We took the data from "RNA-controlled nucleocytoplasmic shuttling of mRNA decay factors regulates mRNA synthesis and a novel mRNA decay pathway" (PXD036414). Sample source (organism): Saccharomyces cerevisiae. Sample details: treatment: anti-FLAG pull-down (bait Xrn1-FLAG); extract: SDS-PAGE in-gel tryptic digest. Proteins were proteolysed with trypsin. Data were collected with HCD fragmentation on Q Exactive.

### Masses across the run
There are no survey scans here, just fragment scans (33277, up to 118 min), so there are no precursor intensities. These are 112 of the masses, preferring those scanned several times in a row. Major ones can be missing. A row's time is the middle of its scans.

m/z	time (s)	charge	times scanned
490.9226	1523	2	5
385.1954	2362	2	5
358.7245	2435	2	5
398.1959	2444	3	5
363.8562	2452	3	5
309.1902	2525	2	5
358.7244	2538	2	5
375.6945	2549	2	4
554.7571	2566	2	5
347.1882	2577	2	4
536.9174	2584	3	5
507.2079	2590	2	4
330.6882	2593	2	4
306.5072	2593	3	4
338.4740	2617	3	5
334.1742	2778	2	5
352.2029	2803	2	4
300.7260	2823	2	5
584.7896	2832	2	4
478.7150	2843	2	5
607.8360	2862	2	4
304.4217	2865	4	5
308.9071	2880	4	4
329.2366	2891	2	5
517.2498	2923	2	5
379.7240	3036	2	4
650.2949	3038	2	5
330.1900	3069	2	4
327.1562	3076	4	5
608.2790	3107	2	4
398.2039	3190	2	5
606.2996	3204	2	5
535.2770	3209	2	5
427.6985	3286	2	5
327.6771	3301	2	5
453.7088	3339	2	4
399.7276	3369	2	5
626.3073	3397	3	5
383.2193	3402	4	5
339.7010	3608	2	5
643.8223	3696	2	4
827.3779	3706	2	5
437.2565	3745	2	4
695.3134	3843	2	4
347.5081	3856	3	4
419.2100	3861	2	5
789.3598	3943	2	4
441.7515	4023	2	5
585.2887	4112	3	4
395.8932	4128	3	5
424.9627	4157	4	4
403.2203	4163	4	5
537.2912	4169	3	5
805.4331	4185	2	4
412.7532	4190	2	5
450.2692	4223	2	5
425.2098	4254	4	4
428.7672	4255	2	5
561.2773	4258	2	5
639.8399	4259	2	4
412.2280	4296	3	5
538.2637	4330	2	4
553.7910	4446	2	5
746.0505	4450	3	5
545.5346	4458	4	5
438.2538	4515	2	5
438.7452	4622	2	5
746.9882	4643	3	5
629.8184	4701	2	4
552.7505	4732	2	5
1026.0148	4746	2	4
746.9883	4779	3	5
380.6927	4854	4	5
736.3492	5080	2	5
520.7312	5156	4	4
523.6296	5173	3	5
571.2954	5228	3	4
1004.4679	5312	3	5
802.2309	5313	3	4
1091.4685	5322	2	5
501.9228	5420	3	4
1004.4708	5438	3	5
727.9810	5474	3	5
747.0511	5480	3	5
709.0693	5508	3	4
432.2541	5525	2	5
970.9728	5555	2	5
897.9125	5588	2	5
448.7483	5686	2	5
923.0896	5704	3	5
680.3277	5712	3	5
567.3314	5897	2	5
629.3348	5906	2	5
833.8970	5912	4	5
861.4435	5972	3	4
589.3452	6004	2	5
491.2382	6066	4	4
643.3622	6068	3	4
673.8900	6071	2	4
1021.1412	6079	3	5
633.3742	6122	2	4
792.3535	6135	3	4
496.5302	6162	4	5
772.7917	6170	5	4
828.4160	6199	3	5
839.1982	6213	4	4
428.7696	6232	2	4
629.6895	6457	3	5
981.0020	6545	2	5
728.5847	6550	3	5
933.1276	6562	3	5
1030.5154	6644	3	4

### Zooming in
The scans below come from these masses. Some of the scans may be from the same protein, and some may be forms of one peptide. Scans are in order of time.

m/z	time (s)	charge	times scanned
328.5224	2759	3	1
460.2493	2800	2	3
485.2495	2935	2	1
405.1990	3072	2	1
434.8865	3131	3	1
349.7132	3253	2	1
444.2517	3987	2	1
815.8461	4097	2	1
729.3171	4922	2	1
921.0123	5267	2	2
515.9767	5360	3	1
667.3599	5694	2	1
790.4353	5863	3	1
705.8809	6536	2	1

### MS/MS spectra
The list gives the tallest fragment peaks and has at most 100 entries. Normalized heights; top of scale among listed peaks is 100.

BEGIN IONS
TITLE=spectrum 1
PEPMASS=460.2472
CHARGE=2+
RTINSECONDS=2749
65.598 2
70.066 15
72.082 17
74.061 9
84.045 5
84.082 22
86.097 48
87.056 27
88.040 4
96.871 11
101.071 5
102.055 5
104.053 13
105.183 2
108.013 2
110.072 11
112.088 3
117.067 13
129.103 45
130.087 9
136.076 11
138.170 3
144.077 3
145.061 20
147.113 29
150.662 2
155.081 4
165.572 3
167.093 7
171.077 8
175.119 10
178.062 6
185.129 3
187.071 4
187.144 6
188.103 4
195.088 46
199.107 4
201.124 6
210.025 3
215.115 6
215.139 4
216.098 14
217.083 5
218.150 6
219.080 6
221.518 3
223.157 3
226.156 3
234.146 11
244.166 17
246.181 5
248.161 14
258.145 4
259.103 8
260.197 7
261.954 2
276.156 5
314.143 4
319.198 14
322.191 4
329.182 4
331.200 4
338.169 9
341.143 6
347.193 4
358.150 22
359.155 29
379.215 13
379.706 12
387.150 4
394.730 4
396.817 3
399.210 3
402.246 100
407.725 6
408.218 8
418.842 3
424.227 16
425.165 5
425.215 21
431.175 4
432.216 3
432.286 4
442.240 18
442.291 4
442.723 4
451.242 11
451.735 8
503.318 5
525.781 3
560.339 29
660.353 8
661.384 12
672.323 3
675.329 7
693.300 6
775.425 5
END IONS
Assignment: SGNTGALATK (near certain)
From: Good for full DBP5 activity protein 2 (GFD2, P25370)
Peak labels:
147.113 y1
248.161 y2
319.198 y3
432.286 y4
503.318 y5
560.339 y6
661.384 y7
331.200 y7(2+)
775.425 y8
145.061 b2
259.103 b3
672.323 b8
129.103 y1-H2O
130.087 y1-NH3
322.191 y7-H2O(2+)
379.215 y8-H2O(2+)
379.706 y8-NH3(2+)
407.725 y9-H2O(2+)
408.218 y9-NH3(2+)
117.067 a2
451.242 precursor-H2O(2+)
451.735 precursor-NH3(2+)
74.061 imm. T
84.082 imm. K-NH3
86.097 imm. L/I
87.056 imm. N

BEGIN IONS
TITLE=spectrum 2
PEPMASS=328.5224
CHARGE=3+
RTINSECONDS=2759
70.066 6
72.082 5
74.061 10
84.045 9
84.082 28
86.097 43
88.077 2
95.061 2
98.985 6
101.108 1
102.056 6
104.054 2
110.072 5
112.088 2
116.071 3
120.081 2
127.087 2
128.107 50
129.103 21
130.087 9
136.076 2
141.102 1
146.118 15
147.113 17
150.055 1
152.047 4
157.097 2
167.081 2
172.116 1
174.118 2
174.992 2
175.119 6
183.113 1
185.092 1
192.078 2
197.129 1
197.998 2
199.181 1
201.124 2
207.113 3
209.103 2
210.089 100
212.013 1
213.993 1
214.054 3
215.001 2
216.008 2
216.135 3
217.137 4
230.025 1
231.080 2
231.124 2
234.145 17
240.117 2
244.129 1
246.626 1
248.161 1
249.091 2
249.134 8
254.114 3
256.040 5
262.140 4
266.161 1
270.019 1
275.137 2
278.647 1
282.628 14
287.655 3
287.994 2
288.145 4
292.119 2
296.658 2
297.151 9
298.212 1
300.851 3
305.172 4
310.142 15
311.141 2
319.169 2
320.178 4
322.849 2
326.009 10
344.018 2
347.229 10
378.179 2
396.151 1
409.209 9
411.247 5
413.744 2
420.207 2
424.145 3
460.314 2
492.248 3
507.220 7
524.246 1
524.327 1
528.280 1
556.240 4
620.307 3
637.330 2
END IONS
Assignment: KHEELLSK (near certain)
From: Nuclear segregation protein BFR1 (BFR1, P38934)
Peak labels:
147.113 y1
74.061 y1(2+)
234.145 y2
347.229 y3
174.118 y3(2+)
460.314 y4
266.161 b2
524.246 b4
637.330 b5
319.169 b5(2+)
129.103 y1-H2O
130.087 y1-NH3
216.135 y2-H2O
249.134 b2-NH3
378.179 b3-NH3
507.220 b4-NH3
254.114 b4-NH3(2+)
620.307 b5-NH3
101.108 a1
322.849 precursor-NH3(3+)
396.151 HEE internal
84.045 imm. E-H2O
84.082 imm. K-NH3
86.097 imm. L/I
102.056 imm. E
110.072 imm. H

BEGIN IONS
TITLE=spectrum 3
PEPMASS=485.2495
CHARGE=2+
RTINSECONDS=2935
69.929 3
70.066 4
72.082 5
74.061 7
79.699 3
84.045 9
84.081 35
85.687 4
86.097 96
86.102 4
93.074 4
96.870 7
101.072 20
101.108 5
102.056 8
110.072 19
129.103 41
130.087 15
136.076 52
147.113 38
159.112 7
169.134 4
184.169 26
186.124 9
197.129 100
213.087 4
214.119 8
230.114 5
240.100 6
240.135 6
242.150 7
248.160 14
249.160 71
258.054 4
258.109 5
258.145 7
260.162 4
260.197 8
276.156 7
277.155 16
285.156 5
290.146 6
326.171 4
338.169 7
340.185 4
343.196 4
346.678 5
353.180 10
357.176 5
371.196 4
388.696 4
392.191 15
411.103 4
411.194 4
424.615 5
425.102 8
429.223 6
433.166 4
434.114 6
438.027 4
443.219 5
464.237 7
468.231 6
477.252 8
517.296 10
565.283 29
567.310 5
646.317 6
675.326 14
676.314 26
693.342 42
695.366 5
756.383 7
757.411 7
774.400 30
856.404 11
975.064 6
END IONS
Assignment: LYQTSETK (near certain)
From: Origin recognition complex subunit 2 (ORC2, P32833)
Peak labels:
147.113 y1
248.160 y2
464.237 y4
565.283 y5
693.342 y6
856.404 y7
277.155 b2
129.103 y1-H2O
130.087 y1-NH3
675.326 y6-H2O
676.314 y6-NH3
338.169 y6-H2O(2+)
249.160 a2
230.114 QT internal
74.061 imm. T
84.045 imm. E-H2O
84.081 imm. K-NH3
86.097 imm. L/I
101.072 imm. Q
101.108 imm. K
102.056 imm. E
136.076 imm. Y

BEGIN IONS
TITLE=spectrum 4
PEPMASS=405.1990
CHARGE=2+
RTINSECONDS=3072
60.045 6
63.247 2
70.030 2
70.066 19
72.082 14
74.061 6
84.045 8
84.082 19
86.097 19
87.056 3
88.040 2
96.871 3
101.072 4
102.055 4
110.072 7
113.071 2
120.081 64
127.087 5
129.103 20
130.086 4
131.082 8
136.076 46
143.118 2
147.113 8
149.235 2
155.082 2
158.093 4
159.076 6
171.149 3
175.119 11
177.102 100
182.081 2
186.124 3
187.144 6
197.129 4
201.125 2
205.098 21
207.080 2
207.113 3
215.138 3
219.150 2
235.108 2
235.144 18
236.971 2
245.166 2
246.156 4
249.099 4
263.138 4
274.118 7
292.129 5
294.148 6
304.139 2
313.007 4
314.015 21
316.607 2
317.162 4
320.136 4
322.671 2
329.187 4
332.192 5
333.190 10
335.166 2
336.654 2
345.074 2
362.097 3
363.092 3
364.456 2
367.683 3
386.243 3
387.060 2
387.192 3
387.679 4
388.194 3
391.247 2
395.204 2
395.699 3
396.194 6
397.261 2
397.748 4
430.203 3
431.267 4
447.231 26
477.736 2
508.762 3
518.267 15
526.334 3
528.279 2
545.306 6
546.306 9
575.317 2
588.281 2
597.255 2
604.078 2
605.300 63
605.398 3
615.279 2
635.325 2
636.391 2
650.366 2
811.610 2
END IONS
Assignment: GFSANSAR (near certain)
From: Keratin, type II cytoskeletal 6B (KRT6B, P04259, Homo sapiens) (or a close relative), a common contaminant
Peak labels:
175.119 y1
246.156 y2
333.190 y3
447.231 y4
518.267 y5
605.300 y6
205.098 b2
292.129 b3
158.093 y1-NH3
430.203 y4-NH3
294.148 y6-H2O(2+)
367.683 y7-H2O(2+)
274.118 b3-H2O
177.102 a2
396.194 precursor-H2O(2+)
131.082 SA-CO internal
159.076 SA internal
207.113 FS-CO internal
235.108 FS internal
60.045 imm. S
87.056 imm. N
120.081 imm. F

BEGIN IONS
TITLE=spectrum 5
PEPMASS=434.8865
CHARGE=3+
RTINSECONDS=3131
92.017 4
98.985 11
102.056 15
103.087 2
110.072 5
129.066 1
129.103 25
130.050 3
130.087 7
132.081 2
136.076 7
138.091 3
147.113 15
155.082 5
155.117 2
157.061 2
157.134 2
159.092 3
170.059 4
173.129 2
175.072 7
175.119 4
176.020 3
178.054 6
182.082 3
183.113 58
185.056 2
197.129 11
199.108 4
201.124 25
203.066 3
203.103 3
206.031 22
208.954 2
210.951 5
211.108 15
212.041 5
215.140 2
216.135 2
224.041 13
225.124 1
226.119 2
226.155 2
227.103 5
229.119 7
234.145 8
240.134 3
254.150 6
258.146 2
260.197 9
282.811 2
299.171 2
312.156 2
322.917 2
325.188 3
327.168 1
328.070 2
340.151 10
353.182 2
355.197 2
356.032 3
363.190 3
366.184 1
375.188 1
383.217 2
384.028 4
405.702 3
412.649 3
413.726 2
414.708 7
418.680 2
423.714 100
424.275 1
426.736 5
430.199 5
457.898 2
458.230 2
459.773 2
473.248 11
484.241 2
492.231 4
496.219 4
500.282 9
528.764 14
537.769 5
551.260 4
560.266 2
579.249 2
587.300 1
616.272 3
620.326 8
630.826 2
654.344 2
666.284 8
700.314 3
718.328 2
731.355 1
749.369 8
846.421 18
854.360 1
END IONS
Assignment: EVEVPEKESEK (near certain)
From: ATP-dependent RNA helicase DBP3 (DBP3, P20447)
Peak labels:
147.113 y1
363.190 y3
492.231 y4
620.326 y5
749.369 y6
375.188 y6(2+)
846.421 y7
423.714 y7(2+)
473.248 y8(2+)
537.769 y9(2+)
587.300 y10(2+)
229.119 b2
129.103 y1-H2O
130.087 y1-NH3
258.146 y2-H2O
731.355 y6-H2O
366.184 y6-H2O(2+)
414.708 y7-H2O(2+)
528.764 y9-H2O(2+)
211.108 b2-H2O
340.151 b3-H2O
102.056 a1
201.124 a2
197.129 VP internal
199.108 PE-CO internal
227.103 PE internal
355.197 PEK internal
484.241 PEKE internal
700.314 PEKESE internal

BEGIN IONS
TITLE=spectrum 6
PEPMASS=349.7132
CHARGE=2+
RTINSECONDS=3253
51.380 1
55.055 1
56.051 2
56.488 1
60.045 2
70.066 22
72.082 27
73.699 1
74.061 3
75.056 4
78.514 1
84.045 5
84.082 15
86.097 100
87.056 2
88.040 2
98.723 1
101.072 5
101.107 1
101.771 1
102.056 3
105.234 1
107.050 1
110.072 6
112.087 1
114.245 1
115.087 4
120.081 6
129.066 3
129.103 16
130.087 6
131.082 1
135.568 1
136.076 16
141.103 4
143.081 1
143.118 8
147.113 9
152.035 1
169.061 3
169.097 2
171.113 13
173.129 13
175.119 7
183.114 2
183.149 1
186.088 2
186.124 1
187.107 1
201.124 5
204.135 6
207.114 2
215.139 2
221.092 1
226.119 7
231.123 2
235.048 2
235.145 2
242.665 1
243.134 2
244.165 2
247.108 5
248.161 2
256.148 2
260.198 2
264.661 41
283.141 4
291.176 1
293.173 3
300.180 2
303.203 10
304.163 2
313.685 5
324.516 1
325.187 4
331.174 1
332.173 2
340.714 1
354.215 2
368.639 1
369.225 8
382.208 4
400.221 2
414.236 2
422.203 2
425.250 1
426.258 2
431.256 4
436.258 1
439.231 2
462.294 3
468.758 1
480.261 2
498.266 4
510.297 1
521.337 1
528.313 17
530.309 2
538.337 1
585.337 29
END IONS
Assignment: LGPQVGK (near certain)
From: Phenylalanine--tRNA ligase alpha subunit (FRS2, P15625)
Peak labels:
147.113 y1
204.135 y2
303.203 y3
528.313 y5
264.661 y5(2+)
585.337 y6
293.173 y6(2+)
171.113 b2
129.103 y1-H2O
130.087 y1-NH3
186.124 y2-H2O
187.107 y2-NH3
414.236 y4-NH3
256.148 y5-NH3(2+)
143.118 a2
226.119 PQ internal
283.141 GPQ internal
325.187 PQV internal
382.208 GPQV internal
70.066 imm. P
72.082 imm. V
84.045 imm. Q-NH3
84.082 imm. K-NH3
86.097 imm. L/I
101.072 imm. Q
101.107 imm. K

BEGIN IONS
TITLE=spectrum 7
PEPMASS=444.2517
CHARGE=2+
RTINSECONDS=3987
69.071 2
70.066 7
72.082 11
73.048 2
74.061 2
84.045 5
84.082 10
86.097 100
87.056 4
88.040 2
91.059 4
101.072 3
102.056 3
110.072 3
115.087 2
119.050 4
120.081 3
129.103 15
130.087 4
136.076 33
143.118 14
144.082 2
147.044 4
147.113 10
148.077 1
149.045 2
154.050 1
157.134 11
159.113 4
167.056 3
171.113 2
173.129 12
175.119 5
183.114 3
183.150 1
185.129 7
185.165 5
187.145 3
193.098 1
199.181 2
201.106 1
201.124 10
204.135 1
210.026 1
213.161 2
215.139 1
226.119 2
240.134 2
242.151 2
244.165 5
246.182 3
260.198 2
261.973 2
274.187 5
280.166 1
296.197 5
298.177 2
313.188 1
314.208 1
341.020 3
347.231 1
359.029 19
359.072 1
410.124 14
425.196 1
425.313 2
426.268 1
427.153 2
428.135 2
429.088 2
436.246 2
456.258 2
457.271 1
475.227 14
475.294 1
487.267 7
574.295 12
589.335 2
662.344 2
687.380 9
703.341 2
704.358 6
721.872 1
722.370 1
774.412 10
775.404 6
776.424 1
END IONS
Assignment: ISLVGNER (very likely)
From: Origin recognition complex subunit 2 (ORC2, P32833)
Peak labels:
175.119 y1
475.227 y4
574.295 y5
687.380 y6
774.412 y7
201.124 b2
314.208 b3
183.114 b2-H2O
296.197 b3-H2O
173.129 a2
72.082 imm. V
84.045 imm. E-H2O
86.097 imm. L/I
87.056 imm. N
102.056 imm. E

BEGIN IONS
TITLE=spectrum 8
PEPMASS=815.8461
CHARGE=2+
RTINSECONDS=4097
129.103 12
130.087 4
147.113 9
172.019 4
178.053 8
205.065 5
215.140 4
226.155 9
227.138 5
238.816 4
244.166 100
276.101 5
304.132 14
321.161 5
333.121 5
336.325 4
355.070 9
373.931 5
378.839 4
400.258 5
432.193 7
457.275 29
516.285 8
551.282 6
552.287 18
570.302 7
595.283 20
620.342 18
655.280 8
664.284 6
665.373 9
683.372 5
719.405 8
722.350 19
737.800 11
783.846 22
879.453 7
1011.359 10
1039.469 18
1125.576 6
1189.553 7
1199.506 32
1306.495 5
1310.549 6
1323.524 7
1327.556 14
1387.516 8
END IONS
Assignment: VGM[Oxidation]QC[Carbamidomethyl]C[Carbamidomethyl]C[Carbamidomethyl]VYGGVPK (near certain)
From: ATP-dependent RNA helicase DBP3 (DBP3, P20447)
Peak labels:
147.113 y1
244.166 y2
400.258 y4
457.275 y5
620.342 y6
719.405 y7
879.453 y8
1039.469 y9
1199.506 y10
1327.556 y11
664.284 y11(2+)
737.800 y12(2+)
304.132 b3
432.193 b4
1011.359 b8
1387.516 b12
130.087 y1-NH3
226.155 y2-H2O
227.138 y2-NH3
1310.549 y11-NH3
1323.524 b12-CH4SO
129.103 a2
783.846 precursor-CH4SO(2+)
205.065 GM[Oxidation] internal
276.101 M[Oxidation]Q internal
333.121 GM[Oxidation]Q internal

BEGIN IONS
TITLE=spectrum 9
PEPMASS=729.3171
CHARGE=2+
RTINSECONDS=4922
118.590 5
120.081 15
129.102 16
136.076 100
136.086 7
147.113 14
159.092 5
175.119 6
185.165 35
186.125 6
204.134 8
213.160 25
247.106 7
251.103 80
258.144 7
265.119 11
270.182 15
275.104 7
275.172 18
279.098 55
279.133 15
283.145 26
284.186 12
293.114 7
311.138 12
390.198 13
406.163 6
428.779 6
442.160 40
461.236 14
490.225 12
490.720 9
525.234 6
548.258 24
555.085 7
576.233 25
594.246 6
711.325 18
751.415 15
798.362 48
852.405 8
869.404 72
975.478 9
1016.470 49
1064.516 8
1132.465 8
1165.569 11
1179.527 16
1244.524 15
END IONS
Assignment: DYYFASYSADQK (near certain)
From: Uncharacterized protein YNL050C (YNL050C, P53952)
Peak labels:
147.113 y1
275.172 y2
390.198 y3
461.236 y4
711.325 y6
798.362 y7
869.404 y8
1016.470 y9
1179.527 y10
279.098 b2
442.160 b3
129.102 y1-H2O
258.144 y2-NH3
251.103 a2
283.145 YF-CO internal
311.138 YF internal
120.081 imm. F
136.076 imm. Y

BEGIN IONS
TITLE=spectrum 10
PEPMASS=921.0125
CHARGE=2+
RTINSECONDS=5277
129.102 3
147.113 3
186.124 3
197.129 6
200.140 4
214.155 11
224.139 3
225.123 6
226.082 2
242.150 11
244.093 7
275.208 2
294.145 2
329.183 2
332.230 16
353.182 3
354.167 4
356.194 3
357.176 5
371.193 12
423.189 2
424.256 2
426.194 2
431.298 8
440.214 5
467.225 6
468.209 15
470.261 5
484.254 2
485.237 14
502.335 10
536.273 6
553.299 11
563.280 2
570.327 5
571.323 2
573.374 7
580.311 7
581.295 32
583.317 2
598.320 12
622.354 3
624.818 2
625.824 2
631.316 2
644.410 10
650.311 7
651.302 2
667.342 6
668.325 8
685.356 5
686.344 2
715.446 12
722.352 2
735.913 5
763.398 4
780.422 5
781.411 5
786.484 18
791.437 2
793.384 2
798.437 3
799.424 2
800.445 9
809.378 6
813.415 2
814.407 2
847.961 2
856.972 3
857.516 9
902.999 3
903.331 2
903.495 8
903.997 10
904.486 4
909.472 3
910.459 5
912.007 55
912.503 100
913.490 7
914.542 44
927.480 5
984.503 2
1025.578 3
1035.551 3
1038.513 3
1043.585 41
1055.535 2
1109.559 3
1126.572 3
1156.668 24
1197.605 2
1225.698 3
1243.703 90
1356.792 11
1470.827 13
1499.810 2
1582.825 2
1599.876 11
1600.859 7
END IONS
Assignment: none found

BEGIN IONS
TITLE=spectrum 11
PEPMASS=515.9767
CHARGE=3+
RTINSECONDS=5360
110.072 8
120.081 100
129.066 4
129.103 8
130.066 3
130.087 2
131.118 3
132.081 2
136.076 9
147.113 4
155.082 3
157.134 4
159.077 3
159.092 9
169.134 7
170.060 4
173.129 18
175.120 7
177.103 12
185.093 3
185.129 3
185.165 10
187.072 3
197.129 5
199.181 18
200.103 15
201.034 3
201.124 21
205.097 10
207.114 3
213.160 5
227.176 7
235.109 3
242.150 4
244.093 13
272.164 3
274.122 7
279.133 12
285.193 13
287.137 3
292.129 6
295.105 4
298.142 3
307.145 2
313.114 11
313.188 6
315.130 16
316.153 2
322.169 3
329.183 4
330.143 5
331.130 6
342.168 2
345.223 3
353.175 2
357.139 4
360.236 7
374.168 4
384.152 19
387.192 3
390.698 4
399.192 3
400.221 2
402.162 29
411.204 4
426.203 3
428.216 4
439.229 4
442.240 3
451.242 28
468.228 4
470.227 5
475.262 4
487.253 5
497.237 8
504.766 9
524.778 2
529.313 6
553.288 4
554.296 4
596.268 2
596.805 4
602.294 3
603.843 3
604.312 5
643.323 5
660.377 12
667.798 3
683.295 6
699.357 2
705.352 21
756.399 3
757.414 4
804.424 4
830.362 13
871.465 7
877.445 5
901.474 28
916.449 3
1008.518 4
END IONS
Assignment: LILVVHNLDGPSIR (very likely)
From: Origin recognition complex subunit 2 (ORC2, P32833)
Peak labels:
175.120 y1
529.313 y5
757.414 y7
871.465 y8
1008.518 y9
504.766 y9(2+)
554.296 y10(2+)
603.843 y11(2+)
660.377 y12(2+)
227.176 b2
199.181 a2
110.072 imm. H

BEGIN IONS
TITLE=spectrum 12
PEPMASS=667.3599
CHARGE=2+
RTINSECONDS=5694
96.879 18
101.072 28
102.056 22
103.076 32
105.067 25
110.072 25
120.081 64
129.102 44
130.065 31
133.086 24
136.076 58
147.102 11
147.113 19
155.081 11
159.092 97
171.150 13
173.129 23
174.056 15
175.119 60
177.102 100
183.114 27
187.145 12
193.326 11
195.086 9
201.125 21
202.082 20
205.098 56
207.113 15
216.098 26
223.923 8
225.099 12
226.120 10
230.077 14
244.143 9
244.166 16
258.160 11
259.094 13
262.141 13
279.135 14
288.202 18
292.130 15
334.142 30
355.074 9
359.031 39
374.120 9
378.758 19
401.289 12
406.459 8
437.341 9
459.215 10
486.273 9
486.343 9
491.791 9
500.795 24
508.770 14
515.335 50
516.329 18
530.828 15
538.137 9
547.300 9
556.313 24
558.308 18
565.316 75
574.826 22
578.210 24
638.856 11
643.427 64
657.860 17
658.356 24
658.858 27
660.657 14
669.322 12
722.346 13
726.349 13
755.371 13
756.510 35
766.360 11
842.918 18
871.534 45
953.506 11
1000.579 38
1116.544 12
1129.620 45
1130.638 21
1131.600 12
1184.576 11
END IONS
Assignment: GFEEDIKNIIR (near certain)
From: ATP-dependent RNA helicase DBP3 (DBP3, P20447)
Peak labels:
175.119 y1
288.202 y2
401.289 y3
515.335 y4
643.427 y5
756.510 y6
378.758 y6(2+)
871.534 y7
1000.579 y8
500.795 y8(2+)
1129.620 y9
565.316 y9(2+)
638.856 y10(2+)
205.098 b2
334.142 b3
578.210 b5
491.791 y8-H2O(2+)
556.313 y9-H2O(2+)
177.102 a2
658.356 precursor-H2O(2+)
658.858 precursor-NH3(2+)
259.094 EE internal
374.120 EED internal
102.056 imm. E
120.081 imm. F

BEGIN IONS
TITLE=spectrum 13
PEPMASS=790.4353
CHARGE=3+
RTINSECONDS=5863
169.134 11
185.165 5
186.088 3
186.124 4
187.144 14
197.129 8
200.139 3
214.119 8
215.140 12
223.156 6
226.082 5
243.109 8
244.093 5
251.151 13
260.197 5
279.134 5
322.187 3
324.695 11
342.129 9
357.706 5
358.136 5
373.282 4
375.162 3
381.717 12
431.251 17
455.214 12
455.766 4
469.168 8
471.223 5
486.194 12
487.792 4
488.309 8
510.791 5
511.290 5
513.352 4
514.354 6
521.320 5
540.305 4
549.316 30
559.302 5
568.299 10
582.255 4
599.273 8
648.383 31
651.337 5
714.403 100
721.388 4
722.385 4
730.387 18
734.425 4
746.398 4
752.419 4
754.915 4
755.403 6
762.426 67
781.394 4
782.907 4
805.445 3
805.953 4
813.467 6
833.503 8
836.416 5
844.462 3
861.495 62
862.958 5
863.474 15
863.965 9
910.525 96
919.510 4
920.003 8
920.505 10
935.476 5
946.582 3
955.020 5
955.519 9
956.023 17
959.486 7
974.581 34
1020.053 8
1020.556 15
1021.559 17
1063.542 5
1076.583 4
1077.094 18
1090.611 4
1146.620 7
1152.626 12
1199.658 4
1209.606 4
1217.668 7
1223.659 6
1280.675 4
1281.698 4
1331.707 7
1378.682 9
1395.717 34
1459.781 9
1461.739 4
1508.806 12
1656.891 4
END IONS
Assignment: HLAGGLVNVLN[Deamidated]GANQPVPEDLIK (near certain)
From: ATP-dependent RNA helicase DBP3 (DBP3, P20447)
Peak labels:
260.197 y2
373.282 y3
187.144 y3(2+)
488.309 y4
714.403 y6
357.706 y6(2+)
813.467 y7
910.525 y8
455.766 y8(2+)
1152.626 y10
1223.659 y11
1280.675 y12
1395.717 y13
1508.806 y14
251.151 b2
322.187 b3
549.316 b6
648.383 b7
324.695 b7(2+)
762.426 b8
381.717 b8(2+)
861.495 b9
431.251 b9(2+)
974.581 b10
487.792 b10(2+)
1146.620 b12
1217.668 b13
1331.707 b14
1459.781 b15
730.387 b15(2+)
1021.559 y9-NH3
510.791 y9-H2O(2+)
568.299 y10-NH3(2+)
1378.682 y13-NH3
844.462 b9-NH3
1199.658 b13-H2O
721.388 b15-H2O(2+)
223.156 a2
521.320 a6
833.503 a9
946.582 a10
169.134 PV-CO internal
186.088 AN internal
186.124 VN-CO internal
197.129 PV internal
214.119 VN internal
243.109 NQ internal
244.093 N[Deamidated]GA internal
342.129 PED internal
358.136 N[Deamidated]GAN internal
455.214 PEDL internal
651.337 PVPEDL internal
511.290 y9-H2O(2+)+i

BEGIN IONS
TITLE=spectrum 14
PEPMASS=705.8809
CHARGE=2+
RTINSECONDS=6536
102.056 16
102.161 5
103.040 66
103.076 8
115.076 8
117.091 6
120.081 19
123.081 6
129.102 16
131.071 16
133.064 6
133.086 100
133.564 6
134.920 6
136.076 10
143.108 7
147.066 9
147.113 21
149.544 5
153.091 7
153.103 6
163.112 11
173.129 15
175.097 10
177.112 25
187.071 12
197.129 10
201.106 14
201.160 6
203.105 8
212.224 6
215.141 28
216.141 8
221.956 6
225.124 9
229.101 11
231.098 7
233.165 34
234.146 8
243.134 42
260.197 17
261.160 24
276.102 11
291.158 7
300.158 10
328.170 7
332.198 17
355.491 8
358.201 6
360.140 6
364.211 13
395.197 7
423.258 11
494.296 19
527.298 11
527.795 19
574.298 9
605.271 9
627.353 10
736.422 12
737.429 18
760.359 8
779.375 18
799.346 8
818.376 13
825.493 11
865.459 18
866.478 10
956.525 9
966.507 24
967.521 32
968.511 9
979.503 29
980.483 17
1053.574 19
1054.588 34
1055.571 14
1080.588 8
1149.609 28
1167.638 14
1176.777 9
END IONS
Assignment: unassigned

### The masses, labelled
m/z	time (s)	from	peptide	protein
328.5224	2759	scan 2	KHEELLSK	BFR1
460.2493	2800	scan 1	SGNTGALATK	GFD2
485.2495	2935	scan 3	LYQTSETK	ORC2
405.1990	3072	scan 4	GFSANSAR	KRT6B of Homo sapiens (or a close relative), a contaminant
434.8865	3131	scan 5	EVEVPEKESEK	DBP3
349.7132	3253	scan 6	LGPQVGK	FRS2
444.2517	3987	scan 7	ISLVGNER	ORC2
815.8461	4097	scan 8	VGM[Oxidation]QC[Carbamidomethyl]C[Carbamidomethyl]C[Carbamidomethyl]VYGGVPK	DBP3
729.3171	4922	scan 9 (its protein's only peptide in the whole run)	DYYFASYSADQK	YNL050C (rests on one peptide)
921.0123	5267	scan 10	not assigned	-
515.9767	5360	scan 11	LILVVHNLDGPSIR	ORC2
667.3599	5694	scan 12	GFEEDIKNIIR	DBP3
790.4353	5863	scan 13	HLAGGLVNVLN[Deamidated]GANQPVPEDLIK	DBP3
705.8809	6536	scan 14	not assigned	-

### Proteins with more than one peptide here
- Scans 3, 7 and 11: 3 peptides of Origin recognition complex subunit 2 (ORC2, P32833). These scans cover residues 50-57, 227-234 and 420-433 of its 620 residues.
- Scans 5, 8, 12 and 13: 4 peptides of ATP-dependent RNA helicase DBP3 (DBP3, P20447). These scans cover residues 54-64, 209-222, 271-281 and 469-491 of its 523 residues.